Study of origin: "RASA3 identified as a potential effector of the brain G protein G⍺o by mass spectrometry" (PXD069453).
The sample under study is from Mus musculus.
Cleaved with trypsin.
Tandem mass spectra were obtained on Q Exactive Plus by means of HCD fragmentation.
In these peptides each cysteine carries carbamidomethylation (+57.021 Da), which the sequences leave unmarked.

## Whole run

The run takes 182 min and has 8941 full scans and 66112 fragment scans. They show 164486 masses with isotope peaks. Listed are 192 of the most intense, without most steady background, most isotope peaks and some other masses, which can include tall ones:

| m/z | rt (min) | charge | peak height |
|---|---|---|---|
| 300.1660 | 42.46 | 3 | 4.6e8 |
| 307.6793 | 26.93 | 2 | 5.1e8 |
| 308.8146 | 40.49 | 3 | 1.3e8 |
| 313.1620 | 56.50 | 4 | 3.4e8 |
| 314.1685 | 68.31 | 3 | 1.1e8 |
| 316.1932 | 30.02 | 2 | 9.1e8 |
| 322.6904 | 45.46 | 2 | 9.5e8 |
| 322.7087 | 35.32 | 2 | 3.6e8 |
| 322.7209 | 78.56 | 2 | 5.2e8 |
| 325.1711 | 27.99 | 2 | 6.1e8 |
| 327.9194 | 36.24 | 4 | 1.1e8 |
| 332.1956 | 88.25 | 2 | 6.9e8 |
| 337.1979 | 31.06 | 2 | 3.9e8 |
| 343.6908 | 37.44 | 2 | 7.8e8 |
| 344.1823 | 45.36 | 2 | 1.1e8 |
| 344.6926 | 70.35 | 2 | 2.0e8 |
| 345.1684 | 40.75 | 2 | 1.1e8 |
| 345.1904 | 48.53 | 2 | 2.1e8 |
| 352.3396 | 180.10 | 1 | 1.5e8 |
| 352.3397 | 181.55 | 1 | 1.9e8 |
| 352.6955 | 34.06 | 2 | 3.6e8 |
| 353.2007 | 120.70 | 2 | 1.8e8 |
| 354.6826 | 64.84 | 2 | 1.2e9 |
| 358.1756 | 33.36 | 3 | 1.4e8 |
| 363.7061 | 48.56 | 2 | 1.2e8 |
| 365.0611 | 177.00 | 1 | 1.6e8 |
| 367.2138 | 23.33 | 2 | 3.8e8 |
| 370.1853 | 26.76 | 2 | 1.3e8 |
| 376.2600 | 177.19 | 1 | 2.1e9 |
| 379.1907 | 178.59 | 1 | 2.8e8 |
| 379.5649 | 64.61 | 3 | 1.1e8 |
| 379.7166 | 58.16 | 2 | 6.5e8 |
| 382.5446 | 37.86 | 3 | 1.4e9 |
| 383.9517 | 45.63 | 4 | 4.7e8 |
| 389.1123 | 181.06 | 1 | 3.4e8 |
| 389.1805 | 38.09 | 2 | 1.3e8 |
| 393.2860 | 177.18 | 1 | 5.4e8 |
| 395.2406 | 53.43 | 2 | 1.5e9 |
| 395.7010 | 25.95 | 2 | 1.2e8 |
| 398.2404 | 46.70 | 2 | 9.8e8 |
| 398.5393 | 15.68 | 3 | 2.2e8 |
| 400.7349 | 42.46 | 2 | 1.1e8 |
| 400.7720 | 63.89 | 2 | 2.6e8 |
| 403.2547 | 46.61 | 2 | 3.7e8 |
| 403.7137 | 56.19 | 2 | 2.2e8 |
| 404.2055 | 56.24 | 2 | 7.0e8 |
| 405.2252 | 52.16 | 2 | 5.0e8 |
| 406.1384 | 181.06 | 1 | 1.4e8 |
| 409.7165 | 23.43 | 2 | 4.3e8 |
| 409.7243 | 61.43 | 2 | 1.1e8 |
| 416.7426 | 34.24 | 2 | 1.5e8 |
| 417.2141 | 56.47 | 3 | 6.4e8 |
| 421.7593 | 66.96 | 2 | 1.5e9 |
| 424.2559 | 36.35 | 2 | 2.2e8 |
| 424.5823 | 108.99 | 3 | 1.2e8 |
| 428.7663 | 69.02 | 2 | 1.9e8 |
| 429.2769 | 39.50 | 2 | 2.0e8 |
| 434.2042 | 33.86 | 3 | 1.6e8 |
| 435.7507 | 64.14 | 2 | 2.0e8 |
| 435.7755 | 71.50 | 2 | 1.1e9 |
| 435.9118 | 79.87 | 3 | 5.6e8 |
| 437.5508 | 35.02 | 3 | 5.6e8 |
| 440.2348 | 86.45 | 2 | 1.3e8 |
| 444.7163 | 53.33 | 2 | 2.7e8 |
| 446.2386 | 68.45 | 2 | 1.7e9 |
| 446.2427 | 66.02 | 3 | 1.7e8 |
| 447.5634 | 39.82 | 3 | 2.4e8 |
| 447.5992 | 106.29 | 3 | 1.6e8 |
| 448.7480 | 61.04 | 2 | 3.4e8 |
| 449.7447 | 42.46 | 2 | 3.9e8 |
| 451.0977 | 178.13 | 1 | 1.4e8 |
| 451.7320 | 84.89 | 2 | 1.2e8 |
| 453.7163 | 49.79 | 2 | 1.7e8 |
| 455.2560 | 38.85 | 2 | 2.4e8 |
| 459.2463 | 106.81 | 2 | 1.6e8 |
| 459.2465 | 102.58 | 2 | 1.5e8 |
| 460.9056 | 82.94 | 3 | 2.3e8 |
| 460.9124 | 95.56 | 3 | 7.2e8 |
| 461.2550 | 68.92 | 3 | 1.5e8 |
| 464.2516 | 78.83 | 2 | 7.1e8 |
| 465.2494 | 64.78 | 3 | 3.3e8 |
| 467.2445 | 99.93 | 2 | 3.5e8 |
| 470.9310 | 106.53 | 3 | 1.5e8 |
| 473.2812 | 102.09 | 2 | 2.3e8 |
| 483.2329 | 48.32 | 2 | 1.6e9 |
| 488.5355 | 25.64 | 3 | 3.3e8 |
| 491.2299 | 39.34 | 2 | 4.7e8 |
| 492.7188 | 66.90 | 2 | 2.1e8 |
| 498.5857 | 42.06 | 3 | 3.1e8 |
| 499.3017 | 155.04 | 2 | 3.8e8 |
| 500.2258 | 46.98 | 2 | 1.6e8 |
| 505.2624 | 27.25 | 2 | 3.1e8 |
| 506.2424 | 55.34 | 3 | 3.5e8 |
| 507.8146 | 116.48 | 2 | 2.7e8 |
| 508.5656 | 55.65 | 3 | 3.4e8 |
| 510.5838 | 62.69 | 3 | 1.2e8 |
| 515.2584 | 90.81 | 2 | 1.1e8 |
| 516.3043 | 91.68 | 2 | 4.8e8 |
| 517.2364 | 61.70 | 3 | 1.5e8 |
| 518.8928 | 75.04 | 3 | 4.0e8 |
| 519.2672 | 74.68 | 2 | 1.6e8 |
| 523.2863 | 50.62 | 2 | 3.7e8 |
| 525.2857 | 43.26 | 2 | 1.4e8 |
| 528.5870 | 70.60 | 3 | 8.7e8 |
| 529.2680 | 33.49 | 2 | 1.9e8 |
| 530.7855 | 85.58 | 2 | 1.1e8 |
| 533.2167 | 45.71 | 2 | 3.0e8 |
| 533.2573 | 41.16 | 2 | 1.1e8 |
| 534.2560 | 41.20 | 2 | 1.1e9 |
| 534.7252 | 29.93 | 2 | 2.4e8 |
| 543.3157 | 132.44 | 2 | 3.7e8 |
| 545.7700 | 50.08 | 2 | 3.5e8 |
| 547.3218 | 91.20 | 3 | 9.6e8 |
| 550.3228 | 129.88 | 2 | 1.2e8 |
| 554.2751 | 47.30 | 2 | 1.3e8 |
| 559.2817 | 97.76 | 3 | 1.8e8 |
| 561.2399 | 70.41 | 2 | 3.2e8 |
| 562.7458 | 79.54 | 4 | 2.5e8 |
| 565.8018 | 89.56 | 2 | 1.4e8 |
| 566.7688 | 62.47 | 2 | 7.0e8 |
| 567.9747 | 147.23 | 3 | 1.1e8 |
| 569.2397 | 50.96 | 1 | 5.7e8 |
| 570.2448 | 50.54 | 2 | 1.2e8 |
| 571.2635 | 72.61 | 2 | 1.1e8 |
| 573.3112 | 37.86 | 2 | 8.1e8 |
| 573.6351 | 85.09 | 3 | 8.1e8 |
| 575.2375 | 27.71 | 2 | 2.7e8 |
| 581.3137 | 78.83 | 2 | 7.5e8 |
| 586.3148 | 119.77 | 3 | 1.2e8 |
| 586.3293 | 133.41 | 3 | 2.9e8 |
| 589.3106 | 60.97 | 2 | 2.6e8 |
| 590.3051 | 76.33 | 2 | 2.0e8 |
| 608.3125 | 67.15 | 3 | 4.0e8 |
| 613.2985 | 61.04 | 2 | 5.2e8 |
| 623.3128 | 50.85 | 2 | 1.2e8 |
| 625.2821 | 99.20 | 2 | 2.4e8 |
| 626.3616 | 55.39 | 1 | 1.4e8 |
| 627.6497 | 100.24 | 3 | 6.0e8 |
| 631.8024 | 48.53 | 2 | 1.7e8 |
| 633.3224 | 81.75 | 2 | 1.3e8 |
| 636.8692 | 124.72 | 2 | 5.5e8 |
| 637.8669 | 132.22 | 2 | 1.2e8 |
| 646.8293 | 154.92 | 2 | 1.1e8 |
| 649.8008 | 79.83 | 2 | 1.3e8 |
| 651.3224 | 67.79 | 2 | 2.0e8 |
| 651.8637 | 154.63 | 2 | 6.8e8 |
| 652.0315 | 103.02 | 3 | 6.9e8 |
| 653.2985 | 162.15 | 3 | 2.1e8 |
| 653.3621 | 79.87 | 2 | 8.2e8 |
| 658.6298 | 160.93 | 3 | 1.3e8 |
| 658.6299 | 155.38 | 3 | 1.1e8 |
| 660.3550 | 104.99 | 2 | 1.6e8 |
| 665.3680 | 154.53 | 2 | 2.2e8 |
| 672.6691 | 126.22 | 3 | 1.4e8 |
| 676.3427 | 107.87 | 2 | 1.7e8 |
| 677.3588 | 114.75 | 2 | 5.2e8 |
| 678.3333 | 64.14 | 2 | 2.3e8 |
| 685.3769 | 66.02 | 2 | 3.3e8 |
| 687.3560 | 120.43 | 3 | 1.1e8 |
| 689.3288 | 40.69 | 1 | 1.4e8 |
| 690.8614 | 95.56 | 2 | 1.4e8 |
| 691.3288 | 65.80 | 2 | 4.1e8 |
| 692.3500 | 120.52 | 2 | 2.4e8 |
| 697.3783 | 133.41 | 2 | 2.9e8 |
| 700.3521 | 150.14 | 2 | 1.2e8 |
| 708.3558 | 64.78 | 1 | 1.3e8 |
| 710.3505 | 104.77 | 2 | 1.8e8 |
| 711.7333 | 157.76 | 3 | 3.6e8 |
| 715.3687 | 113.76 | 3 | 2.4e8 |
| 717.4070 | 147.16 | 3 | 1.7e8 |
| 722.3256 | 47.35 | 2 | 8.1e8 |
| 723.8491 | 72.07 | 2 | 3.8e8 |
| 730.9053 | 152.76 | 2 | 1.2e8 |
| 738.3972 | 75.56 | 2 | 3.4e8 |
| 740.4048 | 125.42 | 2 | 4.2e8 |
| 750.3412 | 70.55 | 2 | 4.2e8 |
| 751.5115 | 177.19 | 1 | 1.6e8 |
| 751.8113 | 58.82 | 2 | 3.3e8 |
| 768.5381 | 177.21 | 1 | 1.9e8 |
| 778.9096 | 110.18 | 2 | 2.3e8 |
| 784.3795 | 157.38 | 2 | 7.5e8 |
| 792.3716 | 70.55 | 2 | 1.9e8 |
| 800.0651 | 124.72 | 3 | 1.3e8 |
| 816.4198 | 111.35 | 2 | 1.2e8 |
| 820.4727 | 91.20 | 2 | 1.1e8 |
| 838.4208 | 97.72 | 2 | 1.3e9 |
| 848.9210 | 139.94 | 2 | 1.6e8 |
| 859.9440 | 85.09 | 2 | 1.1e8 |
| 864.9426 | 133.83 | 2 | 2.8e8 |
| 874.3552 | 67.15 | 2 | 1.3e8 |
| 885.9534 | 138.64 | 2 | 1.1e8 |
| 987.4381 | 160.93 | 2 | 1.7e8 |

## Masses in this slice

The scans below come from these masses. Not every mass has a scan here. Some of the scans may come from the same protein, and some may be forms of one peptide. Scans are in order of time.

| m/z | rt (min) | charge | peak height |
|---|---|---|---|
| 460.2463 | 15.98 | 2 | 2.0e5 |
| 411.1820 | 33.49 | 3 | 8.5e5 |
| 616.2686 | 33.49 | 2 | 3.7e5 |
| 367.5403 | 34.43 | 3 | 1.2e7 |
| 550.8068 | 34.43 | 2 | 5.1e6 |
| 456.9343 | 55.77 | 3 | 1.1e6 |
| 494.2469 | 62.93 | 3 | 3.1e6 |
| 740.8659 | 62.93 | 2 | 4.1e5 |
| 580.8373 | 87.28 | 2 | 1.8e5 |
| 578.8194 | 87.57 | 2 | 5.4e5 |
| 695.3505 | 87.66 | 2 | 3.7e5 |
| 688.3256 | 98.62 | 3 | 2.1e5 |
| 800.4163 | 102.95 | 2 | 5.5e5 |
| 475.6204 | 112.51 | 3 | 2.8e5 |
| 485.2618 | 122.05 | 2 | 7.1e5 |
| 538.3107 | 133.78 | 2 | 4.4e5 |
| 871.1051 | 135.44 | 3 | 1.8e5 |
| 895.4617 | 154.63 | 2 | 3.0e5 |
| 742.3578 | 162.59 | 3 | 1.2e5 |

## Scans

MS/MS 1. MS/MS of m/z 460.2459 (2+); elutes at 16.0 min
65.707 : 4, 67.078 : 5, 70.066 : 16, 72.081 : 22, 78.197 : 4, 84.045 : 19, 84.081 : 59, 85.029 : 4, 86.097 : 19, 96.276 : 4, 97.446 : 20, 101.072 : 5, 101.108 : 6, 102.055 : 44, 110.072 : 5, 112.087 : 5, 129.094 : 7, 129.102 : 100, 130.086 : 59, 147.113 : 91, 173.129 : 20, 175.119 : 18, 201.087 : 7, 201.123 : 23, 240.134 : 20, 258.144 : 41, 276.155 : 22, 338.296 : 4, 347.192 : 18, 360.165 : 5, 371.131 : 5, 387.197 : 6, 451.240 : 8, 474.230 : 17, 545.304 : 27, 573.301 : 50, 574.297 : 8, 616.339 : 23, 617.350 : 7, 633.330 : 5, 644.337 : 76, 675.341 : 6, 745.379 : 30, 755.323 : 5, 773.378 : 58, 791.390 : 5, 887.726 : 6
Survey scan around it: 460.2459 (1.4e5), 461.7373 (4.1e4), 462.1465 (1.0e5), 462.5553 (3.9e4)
Fragment matches: 147.113 is y1 | 276.155 is y2 | 347.192 is y3 | 387.197 is b3 | 474.230 is b4 | 573.301 is b5 | 644.337 is b6 | 773.378 is b7 | 129.102 is y1-H2O | 130.086 is y1-NH3 | 258.144 is y2-H2O | 545.304 is a5 | 616.339 is a6 | 745.379 is a7 | 451.240 is parent-H2O 2+ | 201.087 is internal-AE | 72.081 is immonium V | 84.045 is immonium E-H2O | 84.081 is immonium K-NH3 | 101.108 is immonium K | 102.055 is immonium E | 112.087 is immonium R-NH3
Candidates, best first:
1) RTESVAEK	almost certain

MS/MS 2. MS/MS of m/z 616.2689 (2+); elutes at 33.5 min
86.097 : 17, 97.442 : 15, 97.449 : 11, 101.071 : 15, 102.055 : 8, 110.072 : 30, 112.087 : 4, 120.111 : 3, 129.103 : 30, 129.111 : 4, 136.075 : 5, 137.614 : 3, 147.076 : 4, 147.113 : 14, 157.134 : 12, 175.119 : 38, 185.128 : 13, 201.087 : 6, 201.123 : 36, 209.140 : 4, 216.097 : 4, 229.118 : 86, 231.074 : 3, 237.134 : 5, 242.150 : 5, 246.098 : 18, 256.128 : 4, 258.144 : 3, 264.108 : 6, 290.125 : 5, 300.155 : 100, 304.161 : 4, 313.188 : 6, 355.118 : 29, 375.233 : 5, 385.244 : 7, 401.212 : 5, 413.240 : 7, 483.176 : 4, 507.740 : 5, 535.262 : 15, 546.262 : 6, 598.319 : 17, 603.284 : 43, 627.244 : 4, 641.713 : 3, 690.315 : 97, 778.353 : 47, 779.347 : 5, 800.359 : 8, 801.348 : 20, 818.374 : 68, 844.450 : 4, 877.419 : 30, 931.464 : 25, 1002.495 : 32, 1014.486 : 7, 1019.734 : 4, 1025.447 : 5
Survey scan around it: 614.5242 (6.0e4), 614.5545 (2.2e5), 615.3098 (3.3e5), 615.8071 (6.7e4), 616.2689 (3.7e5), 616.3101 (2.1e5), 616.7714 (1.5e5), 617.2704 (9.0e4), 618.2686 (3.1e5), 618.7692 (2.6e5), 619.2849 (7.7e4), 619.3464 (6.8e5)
Fragment matches: 175.119 is y1 | 375.233 is y3 | 535.262 is y4 | 778.353 is y6 | 877.419 is y7 | 1014.486 is y8 | 507.740 is y8 2+ | 355.118 is b3 | 86.097 is immonium L/I | 102.055 is immonium E | 110.072 is immonium H | 112.087 is immonium R-NH3
Candidates, best first:
1) GCHVNECLSR	almost certain
Probably co-isolated: VEALQSGGGQER [z=2] - 229.118 is b2 | 300.155 is b3 | 304.161 is y2 | 413.240 is b4 | 546.262 is y5 | 603.284 is y6 | 690.315 is y7 | 818.374 is y8 | 931.464 is y9 | 1002.495 is y10

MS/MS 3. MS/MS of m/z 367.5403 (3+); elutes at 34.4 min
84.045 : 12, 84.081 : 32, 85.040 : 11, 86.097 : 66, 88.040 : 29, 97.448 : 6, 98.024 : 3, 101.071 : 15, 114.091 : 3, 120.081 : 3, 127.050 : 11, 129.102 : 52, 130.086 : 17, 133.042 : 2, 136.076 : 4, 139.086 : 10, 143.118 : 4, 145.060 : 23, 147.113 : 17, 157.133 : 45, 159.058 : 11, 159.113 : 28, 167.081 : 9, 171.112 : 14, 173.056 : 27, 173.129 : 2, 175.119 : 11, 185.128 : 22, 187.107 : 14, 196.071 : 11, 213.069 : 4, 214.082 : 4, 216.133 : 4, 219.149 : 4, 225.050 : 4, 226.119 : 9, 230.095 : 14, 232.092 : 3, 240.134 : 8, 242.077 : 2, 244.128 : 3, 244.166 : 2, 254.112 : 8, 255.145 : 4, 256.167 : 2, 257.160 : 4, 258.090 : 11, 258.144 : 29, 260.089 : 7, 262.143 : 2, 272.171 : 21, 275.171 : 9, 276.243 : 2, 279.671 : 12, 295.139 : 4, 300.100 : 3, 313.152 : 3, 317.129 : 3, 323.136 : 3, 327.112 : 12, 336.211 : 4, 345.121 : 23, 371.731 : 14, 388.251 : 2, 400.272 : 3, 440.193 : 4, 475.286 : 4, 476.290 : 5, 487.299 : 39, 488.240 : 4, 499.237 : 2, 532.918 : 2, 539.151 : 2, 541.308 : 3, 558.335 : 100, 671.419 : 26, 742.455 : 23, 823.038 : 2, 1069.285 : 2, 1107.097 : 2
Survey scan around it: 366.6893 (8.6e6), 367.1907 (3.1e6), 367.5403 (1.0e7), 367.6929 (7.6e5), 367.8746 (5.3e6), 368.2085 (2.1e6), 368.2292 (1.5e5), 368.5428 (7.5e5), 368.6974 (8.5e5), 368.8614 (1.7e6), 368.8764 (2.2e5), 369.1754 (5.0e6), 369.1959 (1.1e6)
Fragment matches: 175.119 is y1 | 272.171 is y2 | 400.272 is y3 | 487.299 is y4 | 558.335 is y5 | 279.671 is y5 2+ | 671.419 is y6 | 336.211 is y6 2+ | 742.455 is y7 | 371.731 is y7 2+ | 173.056 is b2 | 260.089 is b3 | 255.145 is y2-NH3 | 541.308 is y5-NH3 | 242.077 is b3-H2O | 88.040 is a1 | 145.060 is a2 | 232.092 is a3 | 143.118 is internal-VA-CO | 157.133 is internal-AI-CO | 159.113 is internal-SV-CO | 171.112 is internal-VA | 185.128 is internal-AI | 187.107 is internal-SV | 216.133 is internal-SK | 226.119 is internal-GSV-H2O | 240.134 is internal-SVA-H2O | 244.128 is internal-GSV | 256.167 is internal-AIA | 258.144 is internal-SVA | 84.081 is immonium K-NH3 | 86.097 is immonium L/I
Candidates, best first:
1) DGSVAIASKPR	almost certain

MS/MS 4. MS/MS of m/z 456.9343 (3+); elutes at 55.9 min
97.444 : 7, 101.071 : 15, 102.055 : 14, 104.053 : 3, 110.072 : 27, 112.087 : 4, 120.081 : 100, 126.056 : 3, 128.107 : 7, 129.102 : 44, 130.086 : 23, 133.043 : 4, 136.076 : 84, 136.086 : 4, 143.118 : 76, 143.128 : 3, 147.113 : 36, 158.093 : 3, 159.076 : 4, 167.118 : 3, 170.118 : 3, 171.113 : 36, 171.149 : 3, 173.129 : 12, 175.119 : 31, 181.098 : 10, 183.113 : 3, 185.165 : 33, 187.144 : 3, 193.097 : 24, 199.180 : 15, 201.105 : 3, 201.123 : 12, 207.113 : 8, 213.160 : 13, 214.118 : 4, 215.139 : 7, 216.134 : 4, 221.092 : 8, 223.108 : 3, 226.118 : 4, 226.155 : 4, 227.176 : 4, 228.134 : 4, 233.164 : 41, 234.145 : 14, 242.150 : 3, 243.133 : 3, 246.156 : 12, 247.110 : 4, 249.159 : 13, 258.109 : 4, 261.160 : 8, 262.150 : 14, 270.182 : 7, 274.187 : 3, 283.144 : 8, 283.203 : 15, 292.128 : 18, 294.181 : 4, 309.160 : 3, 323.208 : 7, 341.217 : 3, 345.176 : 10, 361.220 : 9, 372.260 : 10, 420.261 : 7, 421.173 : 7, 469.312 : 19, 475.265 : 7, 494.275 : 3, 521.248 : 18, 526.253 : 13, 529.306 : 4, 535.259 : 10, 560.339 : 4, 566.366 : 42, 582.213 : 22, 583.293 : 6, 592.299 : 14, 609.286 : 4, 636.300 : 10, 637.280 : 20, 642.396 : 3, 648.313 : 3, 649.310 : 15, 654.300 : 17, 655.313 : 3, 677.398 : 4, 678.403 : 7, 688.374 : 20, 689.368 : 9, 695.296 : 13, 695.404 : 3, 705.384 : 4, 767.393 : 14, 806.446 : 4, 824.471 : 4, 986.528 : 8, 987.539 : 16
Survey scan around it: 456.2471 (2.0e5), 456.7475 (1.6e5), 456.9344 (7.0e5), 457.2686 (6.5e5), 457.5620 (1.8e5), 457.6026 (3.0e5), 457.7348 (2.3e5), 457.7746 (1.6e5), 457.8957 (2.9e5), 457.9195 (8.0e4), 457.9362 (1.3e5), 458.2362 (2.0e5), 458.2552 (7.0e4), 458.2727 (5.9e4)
Fragment matches: 147.113 is y1 | 372.260 is y3 | 469.312 is y4 | 566.366 is y5 | 695.404 is y6 | 986.528 is y8 | 171.113 is b2 | 270.182 is b3 | 129.102 is y1-H2O | 130.086 is y1-NH3 | 677.398 is y6-H2O | 806.446 is y7-NH3 | 143.118 is a2 | 323.208 is internal-PPK | 420.261 is internal-PPPK | 421.173 is internal-YQE | 101.071 is immonium Q | 102.055 is immonium E | 136.076 is immonium Y
Candidates, best first:
1) AVVIYQEPPPKK	almost certain

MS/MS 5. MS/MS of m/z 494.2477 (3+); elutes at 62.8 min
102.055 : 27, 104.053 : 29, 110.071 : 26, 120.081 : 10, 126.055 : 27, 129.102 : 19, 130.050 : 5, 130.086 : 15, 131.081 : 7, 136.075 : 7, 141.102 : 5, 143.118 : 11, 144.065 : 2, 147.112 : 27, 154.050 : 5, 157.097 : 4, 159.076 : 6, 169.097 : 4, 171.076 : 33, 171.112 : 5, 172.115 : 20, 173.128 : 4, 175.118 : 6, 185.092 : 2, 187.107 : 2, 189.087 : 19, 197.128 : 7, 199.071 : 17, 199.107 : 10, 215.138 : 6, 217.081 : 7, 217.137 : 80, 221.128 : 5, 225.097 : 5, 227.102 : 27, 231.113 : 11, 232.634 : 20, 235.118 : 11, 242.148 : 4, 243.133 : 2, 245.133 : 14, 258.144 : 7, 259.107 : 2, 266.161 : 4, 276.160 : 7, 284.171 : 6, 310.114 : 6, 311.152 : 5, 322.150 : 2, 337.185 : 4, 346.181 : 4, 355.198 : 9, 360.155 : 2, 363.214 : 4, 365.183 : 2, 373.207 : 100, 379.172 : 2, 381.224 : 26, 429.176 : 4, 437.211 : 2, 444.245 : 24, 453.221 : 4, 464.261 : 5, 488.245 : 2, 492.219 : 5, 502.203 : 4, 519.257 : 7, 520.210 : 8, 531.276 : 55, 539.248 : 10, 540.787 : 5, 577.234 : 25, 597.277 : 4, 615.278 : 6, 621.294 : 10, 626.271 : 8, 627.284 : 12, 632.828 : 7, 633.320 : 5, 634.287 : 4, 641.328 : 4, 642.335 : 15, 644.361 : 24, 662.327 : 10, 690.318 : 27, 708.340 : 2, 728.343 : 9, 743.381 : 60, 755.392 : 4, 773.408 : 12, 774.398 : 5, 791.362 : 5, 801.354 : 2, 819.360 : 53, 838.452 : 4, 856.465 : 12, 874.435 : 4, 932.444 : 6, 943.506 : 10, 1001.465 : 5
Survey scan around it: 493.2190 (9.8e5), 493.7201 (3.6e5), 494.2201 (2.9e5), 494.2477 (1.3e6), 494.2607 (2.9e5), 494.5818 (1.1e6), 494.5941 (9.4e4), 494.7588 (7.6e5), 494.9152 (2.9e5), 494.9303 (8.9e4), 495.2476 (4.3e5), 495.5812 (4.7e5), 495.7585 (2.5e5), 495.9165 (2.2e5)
Fragment matches: 147.112 is y1 | 373.207 is y3 | 187.107 is y3 2+ | 444.245 is y4 | 531.276 is y5 | 644.361 is y6 | 773.408 is y7 | 943.506 is y9 | 540.787 is y10 2+ | 632.828 is y12 2+ | 217.081 is b2 | 129.102 is y1-H2O | 130.086 is y1-NH3 | 258.144 is y2-H2O | 355.198 is y3-H2O | 755.392 is y7-H2O | 199.071 is b2-H2O | 520.210 is b5-H2O | 577.234 is b6-H2O | 690.318 is b7-H2O | 819.360 is b8-H2O | 932.444 is b9-H2O | 102.055 is a1 | 189.087 is a2 | 488.245 is parent-H2O 3+ | 131.081 is internal-SA-CO | 141.102 is internal-AP-CO | 143.118 is internal-GL-CO | 157.097 is internal-SP-CO | 159.076 is internal-SA | 169.097 is internal-AP | 171.112 is internal-GL | 185.092 is internal-SP | 199.107 is internal-PE-CO | 215.138 is internal-LE-CO | 225.097 is internal-SH | 227.102 is internal-PE | 243.133 is internal-LE | 322.150 is internal-PSH | 379.172 is internal-PSHG | 437.211 is internal-HGLE | 621.294 is internal-PSHGLE | 110.071 is immonium H
Candidates, best first:
1) ESPSHGLELSAPEK	almost certain

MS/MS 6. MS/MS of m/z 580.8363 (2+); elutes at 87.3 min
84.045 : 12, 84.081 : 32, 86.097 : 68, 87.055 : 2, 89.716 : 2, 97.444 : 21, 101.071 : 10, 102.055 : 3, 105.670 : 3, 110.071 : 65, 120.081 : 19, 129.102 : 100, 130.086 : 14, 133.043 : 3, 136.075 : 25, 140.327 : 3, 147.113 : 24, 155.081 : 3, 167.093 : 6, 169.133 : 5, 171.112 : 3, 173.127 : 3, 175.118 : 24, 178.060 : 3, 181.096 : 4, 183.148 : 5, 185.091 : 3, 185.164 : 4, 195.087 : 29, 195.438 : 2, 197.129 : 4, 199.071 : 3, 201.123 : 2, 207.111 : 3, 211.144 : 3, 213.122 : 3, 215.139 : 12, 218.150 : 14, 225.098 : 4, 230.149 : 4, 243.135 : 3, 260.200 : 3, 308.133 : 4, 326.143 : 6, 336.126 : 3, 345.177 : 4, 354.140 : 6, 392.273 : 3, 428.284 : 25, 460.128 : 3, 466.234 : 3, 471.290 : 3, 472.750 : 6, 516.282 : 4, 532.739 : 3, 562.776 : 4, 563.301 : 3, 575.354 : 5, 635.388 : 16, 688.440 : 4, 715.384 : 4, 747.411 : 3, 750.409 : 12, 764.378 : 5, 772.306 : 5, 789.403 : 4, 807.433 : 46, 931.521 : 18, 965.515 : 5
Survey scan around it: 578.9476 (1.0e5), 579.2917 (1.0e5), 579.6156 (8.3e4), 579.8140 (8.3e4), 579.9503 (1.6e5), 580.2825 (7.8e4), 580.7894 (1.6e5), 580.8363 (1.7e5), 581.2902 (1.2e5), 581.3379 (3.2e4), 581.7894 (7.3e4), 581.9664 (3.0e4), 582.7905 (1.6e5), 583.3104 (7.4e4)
Fragment matches: 147.113 is y1 | 218.150 is y2 | 428.284 is y4 | 575.354 is y5 | 688.440 is y6 | 931.521 is y8 | 230.149 is b2 | 345.177 is b3 | 129.102 is y1-H2O | 130.086 is y1-NH3 | 201.123 is y2-NH3 | 213.122 is b2-NH3 | 715.384 is b6-H2O | 84.045 is immonium Q-NH3 | 84.081 is immonium K-NH3 | 86.097 is immonium L/I | 101.071 is immonium Q | 120.081 is immonium F
Candidates, best first:
1) TKDQLFPLAK	almost certain

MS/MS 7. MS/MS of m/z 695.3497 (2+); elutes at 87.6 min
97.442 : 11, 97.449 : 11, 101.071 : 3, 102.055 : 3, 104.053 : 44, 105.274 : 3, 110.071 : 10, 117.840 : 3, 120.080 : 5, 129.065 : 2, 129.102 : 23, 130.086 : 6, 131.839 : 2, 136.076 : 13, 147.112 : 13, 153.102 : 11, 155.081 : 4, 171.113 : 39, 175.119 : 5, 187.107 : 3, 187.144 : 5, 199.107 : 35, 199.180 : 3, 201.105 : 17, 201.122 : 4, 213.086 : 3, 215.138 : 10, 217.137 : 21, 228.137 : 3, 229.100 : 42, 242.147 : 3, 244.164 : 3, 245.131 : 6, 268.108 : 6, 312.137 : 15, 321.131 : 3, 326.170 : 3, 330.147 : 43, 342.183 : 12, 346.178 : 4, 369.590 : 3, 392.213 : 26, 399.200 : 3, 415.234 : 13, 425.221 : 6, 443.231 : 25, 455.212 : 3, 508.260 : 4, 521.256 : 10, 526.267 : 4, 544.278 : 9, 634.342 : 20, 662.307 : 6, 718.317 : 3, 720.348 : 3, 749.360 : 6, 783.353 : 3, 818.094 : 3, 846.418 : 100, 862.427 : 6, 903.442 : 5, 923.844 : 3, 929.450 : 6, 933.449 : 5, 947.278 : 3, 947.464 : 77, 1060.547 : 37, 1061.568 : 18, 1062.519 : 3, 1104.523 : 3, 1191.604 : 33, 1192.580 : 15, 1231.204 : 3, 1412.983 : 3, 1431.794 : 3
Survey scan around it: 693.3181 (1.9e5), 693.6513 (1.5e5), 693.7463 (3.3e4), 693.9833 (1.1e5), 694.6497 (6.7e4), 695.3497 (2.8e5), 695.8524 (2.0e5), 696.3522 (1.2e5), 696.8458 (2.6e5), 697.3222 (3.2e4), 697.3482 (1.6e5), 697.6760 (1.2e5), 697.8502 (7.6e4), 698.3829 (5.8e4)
Fragment matches: 147.112 is y1 | 392.213 is y4 | 521.256 is y5 | 634.342 is y6 | 749.360 is y7 | 846.418 is y8 | 947.464 is y9 | 1060.547 is y10 | 199.107 is b2 | 330.147 is b3 | 443.231 is b4 | 544.278 is b5 | 129.102 is y1-H2O | 130.086 is y1-NH3 | 929.450 is y9-H2O | 312.137 is b3-H2O | 425.221 is b4-H2O | 526.267 is b5-H2O | 171.113 is a2 | 415.234 is a4 | 187.144 is internal-IT-CO | 201.105 is internal-PM-CO | 213.086 is internal-PD | 215.138 is internal-IT | 217.137 is internal-MI-CO | 229.100 is internal-PM | 245.131 is internal-MI | 326.170 is internal-PDL | 342.183 is internal-PMI | 346.178 is internal-MIT | 455.212 is internal-PDLE | 102.055 is immonium E | 104.053 is immonium M
Candidates, best first:
1) TPMITPDLESGTK	almost certain

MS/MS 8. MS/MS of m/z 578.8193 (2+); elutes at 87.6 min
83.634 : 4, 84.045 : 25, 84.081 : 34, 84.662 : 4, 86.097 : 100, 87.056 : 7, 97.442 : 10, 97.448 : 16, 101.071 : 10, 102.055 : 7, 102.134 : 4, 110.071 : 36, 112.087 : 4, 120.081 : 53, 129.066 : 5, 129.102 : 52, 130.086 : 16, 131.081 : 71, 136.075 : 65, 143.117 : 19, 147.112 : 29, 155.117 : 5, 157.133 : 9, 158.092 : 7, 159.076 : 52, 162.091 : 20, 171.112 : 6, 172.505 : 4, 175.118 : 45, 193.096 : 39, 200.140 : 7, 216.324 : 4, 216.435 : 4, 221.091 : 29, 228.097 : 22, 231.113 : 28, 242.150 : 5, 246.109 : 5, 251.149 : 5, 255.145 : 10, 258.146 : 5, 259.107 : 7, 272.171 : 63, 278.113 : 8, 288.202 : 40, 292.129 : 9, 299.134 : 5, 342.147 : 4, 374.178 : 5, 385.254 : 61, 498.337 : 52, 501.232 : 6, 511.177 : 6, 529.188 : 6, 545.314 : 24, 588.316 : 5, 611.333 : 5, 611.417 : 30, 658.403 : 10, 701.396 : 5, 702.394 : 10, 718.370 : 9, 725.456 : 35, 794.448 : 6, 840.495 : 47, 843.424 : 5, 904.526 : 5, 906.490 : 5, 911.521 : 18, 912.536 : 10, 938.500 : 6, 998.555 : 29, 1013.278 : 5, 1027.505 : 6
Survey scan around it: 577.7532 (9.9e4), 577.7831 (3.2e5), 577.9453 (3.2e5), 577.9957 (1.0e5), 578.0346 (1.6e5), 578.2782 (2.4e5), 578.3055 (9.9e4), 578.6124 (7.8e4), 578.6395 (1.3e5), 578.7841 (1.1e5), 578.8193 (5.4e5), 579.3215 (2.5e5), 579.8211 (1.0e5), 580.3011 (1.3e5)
Fragment matches: 175.118 is y1 | 272.171 is y2 | 385.254 is y3 | 498.337 is y4 | 611.417 is y5 | 725.456 is y6 | 840.495 is y7 | 911.521 is y8 | 998.555 is y9 | 159.076 is b2 | 246.109 is b3 | 158.092 is y1-NH3 | 255.145 is y2-NH3 | 228.097 is b3-H2O | 299.134 is b4-H2O | 529.188 is b6-NH3 | 131.081 is a2 | 86.097 is immonium L/I | 87.056 is immonium N | 112.087 is immonium R-NH3
Candidates, best first:
1) SASADNLILPR	almost certain

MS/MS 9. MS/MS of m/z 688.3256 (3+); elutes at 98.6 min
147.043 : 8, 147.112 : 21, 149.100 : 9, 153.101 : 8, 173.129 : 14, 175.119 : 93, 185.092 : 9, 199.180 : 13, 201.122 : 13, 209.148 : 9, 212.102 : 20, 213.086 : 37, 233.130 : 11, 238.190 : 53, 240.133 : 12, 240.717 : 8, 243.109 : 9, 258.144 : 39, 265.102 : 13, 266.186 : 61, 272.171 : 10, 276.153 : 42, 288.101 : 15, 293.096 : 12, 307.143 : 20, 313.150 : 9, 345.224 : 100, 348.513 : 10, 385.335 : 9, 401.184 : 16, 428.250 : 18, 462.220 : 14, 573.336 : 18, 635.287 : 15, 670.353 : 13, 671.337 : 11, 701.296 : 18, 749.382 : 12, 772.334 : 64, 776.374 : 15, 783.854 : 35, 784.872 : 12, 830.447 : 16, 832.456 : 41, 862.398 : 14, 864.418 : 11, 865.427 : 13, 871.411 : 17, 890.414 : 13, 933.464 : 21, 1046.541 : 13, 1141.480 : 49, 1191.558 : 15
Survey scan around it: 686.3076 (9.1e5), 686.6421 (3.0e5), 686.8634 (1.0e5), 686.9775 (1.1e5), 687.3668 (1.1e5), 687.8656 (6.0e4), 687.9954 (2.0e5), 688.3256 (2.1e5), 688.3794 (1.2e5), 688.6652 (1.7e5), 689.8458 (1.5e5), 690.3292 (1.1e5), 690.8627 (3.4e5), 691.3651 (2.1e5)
Fragment matches: 147.112 is y1 | 307.143 is y2 | 635.287 is y5 | 862.398 is y7 | 1191.558 is y10 | 701.296 is b6 | 772.334 is b7 | 871.411 is b8 | 890.414 is y16-NH3 2+
Candidates, best first:
1) HQFSSNAVTDINLDNVCK at M+1	highly likely

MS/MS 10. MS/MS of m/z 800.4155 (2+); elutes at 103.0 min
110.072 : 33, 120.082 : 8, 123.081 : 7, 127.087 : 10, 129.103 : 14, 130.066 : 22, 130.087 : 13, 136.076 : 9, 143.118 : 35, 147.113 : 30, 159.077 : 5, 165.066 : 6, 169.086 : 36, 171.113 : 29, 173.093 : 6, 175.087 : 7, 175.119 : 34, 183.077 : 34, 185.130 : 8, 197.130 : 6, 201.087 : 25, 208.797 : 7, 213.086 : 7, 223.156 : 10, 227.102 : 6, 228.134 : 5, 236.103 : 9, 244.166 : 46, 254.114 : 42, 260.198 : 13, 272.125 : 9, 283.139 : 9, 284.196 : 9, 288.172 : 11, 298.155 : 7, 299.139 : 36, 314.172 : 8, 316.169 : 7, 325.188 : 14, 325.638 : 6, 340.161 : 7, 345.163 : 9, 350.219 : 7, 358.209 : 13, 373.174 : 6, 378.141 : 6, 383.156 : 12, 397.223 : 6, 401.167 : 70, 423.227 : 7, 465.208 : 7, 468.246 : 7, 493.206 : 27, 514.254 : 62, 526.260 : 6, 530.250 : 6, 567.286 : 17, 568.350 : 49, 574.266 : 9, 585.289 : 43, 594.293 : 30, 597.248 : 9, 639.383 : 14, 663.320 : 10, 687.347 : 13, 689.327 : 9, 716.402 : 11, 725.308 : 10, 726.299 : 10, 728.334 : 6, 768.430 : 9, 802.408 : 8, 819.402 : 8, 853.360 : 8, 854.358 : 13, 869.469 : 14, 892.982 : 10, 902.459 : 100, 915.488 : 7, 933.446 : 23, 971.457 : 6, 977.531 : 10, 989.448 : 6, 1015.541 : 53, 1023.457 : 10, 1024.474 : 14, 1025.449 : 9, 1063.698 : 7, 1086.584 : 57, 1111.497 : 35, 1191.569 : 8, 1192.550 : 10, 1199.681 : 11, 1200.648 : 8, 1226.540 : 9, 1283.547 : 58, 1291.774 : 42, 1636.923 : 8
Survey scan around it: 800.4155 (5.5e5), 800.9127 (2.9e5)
Fragment matches: 147.113 is y1 | 260.198 is y2 | 716.402 is y6 | 423.227 is y7 2+ | 902.459 is y8 | 1015.541 is y9 | 1086.584 is y10 | 1199.681 is y11 | 201.087 is b2 | 272.125 is b3 | 401.167 is b4 | 514.254 is b5 | 585.289 is b6 | 129.103 is y1-H2O | 130.087 is y1-NH3 | 183.077 is b2-H2O | 254.114 is b3-H2O | 383.156 is b4-H2O | 567.286 is b6-H2O | 173.093 is a2 | 373.174 is a4 | 314.172 is internal-AEL
Candidates, best first:
1) [Acetyl]-ASAELALGENNEVLK	more likely than not

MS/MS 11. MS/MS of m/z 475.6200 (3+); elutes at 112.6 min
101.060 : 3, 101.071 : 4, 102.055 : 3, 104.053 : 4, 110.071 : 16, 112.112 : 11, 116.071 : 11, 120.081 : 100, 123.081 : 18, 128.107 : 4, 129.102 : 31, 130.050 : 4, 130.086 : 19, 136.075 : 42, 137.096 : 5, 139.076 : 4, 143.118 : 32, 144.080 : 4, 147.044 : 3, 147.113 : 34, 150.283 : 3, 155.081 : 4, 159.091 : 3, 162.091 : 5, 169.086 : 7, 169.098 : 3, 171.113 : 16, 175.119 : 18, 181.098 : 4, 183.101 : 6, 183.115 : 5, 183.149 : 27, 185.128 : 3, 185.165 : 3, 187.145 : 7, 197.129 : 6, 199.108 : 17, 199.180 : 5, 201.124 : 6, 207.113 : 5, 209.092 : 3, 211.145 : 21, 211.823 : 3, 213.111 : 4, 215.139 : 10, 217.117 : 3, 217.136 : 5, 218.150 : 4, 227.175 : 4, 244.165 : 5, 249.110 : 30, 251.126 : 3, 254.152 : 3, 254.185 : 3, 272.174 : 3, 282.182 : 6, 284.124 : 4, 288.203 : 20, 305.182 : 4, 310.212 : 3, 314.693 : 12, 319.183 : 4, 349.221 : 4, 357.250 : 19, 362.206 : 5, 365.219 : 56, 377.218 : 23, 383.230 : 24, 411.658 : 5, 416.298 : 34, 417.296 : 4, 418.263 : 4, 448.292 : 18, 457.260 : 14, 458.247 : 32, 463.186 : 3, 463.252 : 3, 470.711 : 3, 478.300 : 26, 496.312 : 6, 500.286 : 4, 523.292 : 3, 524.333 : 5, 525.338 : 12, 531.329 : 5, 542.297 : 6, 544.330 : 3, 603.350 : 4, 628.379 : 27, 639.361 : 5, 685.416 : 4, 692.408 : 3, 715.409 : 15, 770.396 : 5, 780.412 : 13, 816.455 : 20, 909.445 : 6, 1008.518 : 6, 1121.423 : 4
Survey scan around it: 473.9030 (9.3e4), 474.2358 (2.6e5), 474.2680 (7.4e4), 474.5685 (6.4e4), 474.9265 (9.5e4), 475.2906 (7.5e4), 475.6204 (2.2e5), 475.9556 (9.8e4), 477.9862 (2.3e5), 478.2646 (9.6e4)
Fragment matches: 147.113 is y1 | 416.298 is y3 | 531.329 is y4 | 628.379 is y5 | 314.693 is y5 2+ | 715.409 is y6 | 816.455 is y7 | 211.145 is b2 | 282.182 is b3 | 383.230 is b4 | 496.312 is b5 | 129.102 is y1-H2O | 130.086 is y1-NH3 | 365.219 is b4-H2O | 478.300 is b5-H2O | 112.112 is a1 | 183.149 is a2 | 254.185 is a3
Candidates, best first:
1) [Delta:H(2)C(2)]-IAATILTSPDLRK	highly likely

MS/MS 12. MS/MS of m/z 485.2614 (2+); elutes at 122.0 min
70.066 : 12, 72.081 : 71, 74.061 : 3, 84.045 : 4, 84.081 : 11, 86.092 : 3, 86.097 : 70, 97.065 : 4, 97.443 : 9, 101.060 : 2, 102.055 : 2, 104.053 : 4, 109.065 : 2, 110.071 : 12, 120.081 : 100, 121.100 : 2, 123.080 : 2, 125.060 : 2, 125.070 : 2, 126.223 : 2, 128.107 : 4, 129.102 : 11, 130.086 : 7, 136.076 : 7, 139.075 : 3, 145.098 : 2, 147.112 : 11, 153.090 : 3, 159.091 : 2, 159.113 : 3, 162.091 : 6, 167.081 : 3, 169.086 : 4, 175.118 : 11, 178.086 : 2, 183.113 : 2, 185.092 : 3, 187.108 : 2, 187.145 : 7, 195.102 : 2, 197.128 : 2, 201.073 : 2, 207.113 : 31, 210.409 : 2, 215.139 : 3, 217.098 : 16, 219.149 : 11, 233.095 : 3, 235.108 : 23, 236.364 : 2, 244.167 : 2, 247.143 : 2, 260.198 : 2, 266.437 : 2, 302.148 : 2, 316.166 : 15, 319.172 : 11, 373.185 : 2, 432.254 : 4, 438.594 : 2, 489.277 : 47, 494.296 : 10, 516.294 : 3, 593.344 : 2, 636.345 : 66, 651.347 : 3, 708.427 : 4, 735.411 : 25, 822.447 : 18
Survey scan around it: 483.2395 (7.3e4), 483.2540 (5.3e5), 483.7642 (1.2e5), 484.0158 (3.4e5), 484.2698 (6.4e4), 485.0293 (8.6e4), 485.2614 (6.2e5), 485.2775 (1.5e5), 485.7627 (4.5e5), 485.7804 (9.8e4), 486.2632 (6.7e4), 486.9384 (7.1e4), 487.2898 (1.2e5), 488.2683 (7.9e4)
Fragment matches: 175.118 is y1 | 319.172 is y3 | 432.254 is y4 | 489.277 is y5 | 636.345 is y6 | 735.411 is y7 | 822.447 is y8 | 235.108 is b2 | 651.347 is b6 | 302.148 is y3-NH3 | 217.098 is b2-H2O | 316.166 is b3-H2O | 207.113 is a2 | 159.113 is internal-SV-CO | 187.108 is internal-SV | 219.149 is internal-VF-CO | 247.143 is internal-VF | 72.081 is immonium V | 86.097 is immonium L/I | 120.081 is immonium F
Candidates, best first:
1) FSVFGLGSR	almost certain

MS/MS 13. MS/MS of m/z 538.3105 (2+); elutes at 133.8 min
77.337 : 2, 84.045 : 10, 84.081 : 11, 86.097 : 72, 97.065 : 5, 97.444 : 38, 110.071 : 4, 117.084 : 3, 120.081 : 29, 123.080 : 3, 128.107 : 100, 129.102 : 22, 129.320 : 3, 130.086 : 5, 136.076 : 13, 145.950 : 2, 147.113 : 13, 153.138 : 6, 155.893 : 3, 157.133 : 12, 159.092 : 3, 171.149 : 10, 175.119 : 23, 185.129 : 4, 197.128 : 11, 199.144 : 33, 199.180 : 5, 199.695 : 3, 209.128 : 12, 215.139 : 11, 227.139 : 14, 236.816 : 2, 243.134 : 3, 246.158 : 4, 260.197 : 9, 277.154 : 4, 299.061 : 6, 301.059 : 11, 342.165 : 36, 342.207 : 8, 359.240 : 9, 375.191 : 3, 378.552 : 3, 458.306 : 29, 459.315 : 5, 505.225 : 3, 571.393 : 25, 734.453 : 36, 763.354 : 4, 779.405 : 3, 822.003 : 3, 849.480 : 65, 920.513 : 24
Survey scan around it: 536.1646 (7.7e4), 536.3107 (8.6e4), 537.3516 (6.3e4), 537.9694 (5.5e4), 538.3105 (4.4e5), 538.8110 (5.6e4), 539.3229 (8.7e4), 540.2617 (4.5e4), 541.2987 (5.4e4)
Fragment matches: 175.119 is y1 | 246.158 is y2 | 359.240 is y3 | 458.306 is y4 | 571.393 is y5 | 734.453 is y6 | 849.480 is y7 | 920.513 is y8 | 227.139 is b2 | 342.165 is b3 | 505.225 is b4 | 342.207 is y3-NH3 | 209.128 is b2-H2O | 128.107 is a1 | 199.144 is a2 | 157.133 is internal-LA-CO | 185.129 is internal-LA | 277.154 is internal-YL | 86.097 is immonium L/I | 136.076 is immonium Y
Candidates, best first:
1) [Acetyl]-LADYLVLAR	highly likely

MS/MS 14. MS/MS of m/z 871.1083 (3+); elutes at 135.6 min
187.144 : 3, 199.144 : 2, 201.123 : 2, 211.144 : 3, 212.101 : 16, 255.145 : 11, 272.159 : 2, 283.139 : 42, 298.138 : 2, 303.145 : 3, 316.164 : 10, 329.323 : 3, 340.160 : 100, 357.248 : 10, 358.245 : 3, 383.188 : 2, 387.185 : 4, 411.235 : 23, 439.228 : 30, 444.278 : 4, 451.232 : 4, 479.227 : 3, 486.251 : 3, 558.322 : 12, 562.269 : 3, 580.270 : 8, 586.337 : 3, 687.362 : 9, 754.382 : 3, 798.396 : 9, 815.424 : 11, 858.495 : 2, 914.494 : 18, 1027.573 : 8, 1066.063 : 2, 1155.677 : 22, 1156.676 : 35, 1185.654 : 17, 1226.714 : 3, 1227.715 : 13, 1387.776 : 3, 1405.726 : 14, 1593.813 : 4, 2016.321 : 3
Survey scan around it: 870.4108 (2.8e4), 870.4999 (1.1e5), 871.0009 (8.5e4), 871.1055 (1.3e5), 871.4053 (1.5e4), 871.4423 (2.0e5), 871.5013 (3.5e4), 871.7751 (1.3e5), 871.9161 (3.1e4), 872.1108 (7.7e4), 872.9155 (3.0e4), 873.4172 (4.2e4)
Fragment matches: 357.248 is y3 | 444.278 is y4 | 558.322 is y6 | 687.362 is y7 | 815.424 is y8 | 914.494 is y9 | 1027.573 is y10 | 1185.654 is y12 | 1405.726 is y14 | 1593.813 is y16 | 212.101 is b3 | 283.139 is b4 | 340.160 is b5 | 439.228 is b6 | 754.382 is b9 | 798.396 is y8-NH3 | 255.145 is a4 | 411.235 is a6 | 211.144 is internal-PI | 272.159 is internal-GTL | 316.164 is internal-PAF | 479.227 is internal-PAFY | 580.270 is internal-PAFYT
Candidates, best first:
1) [Delta:H(2)C(2)]-AGGAGVPAFYTSTGYGTLVQEGGSPIK	highly likely

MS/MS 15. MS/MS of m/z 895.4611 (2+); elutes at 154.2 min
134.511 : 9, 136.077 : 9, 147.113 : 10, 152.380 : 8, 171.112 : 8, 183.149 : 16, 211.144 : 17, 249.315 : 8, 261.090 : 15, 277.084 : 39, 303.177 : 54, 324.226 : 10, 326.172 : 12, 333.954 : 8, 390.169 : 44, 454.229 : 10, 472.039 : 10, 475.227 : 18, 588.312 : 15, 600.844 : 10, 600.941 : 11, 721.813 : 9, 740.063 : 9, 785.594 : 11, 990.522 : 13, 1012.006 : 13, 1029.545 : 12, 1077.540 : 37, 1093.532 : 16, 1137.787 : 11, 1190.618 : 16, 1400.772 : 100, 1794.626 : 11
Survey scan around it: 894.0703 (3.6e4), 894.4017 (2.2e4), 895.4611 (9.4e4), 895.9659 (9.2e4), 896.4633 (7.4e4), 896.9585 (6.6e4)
Fragment matches: 303.177 is y2 | 475.227 is y4 | 588.312 is y5 | 990.522 is y9 | 1077.540 is y10 | 1190.618 is y11 | 1400.772 is y13 | 277.084 is b2 | 390.169 is b3 | 326.172 is b3-CH4SO | 171.112 is internal-IG | 183.149 is internal-LP-CO | 211.144 is internal-LP
Candidates, best first:
1) M[Oxidation]ELPIISSAMLIGDQR	almost certain

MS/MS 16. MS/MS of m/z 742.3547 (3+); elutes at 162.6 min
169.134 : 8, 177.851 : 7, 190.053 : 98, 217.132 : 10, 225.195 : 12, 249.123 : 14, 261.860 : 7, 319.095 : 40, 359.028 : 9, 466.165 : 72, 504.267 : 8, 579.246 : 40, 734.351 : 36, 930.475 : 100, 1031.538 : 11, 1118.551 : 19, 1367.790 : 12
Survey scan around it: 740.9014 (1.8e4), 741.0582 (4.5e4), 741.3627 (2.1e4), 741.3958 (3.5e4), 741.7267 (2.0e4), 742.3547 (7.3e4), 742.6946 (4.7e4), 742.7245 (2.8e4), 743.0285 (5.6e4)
Fragment matches: 734.351 is y6 | 930.475 is y8 | 1118.551 is y10 | 190.053 is b1 | 319.095 is b2 | 466.165 is b3 | 579.246 is b4
Candidates, best first:
1) [Acetyl]-M[Oxidation]EFLLGNPFSTPVGQCLEK	highly likely

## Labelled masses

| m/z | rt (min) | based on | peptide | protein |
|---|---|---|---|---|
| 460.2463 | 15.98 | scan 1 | RTESVAEK | Plxna1 (or a close relative) |
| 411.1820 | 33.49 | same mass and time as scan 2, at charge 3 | GCHVNECLSR | Lrp1 |
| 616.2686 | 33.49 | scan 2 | GCHVNECLSR | Lrp1 |
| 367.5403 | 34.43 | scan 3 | DGSVAIASKPR | Oxct1 |
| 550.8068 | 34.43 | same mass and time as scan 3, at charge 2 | DGSVAIASKPR | Oxct1 |
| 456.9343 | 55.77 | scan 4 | AVVIYQEPPPKK | Acsbg1 |
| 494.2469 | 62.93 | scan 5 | ESPSHGLELSAPEK | Acsbg1 |
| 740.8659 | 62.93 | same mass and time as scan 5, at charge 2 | ESPSHGLELSAPEK | Acsbg1 |
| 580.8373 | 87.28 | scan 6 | TKDQLFPLAK | Nos1 |
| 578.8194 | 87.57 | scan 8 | SASADNLILPR | Ccny |
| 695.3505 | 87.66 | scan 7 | TPMITPDLESGTK | Plxna1 |
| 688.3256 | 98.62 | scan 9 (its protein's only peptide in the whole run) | HQFSSNAVTDINLDNVCK at M+1 | Usp34 (rests on one peptide) |
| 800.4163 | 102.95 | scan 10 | [Acetyl]-ASAELALGENNEVLK (uncertain) | Got2, if the peptide is right |
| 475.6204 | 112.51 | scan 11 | [Delta:H(2)C(2)]-IAATILTSPDLRK | Got2 |
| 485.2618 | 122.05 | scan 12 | FSVFGLGSR | Nos1 |
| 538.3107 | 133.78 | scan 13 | [Acetyl]-LADYLVLAR | Acsbg1 |
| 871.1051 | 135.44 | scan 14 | [Delta:H(2)C(2)]-AGGAGVPAFYTSTGYGTLVQEGGSPIK | Oxct1 |
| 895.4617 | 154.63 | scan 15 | M[Oxidation]ELPIISSAMLIGDQR | Acsbg1 |
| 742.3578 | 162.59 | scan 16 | [Acetyl]-M[Oxidation]EFLLGNPFSTPVGQCLEK | Tom1l2 |

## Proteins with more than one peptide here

- Scans 1 and 7: 2 peptides of Plexin-A1 (Plxna1, P70206). These scans cover residues 1430-1437 and 1638-1650 of its 1894 residues. 1 of the peptides could also come from a close relative.
- Scans 3 and 14: 2 peptides of Succinyl-CoA:3-ketoacid coenzyme A transferase 1, mitochondrial (Oxct1, Q9D0K2). These scans cover residues 147-173 and 177-187 of its 520 residues.
- Scans 4, 5, 13 and 15: 4 peptides of Long-chain-fatty-acid--CoA ligase ACSBG1 (Acsbg1, Q99PU5). These scans cover residues 52-65, 228-239, 424-432 and 586-601 of its 721 residues.
- Scans 6 and 12: 2 peptides of Nitric oxide synthase 1 (Nos1, Q9Z0J4). These scans cover residues 350-359 and 879-887 of its 1429 residues.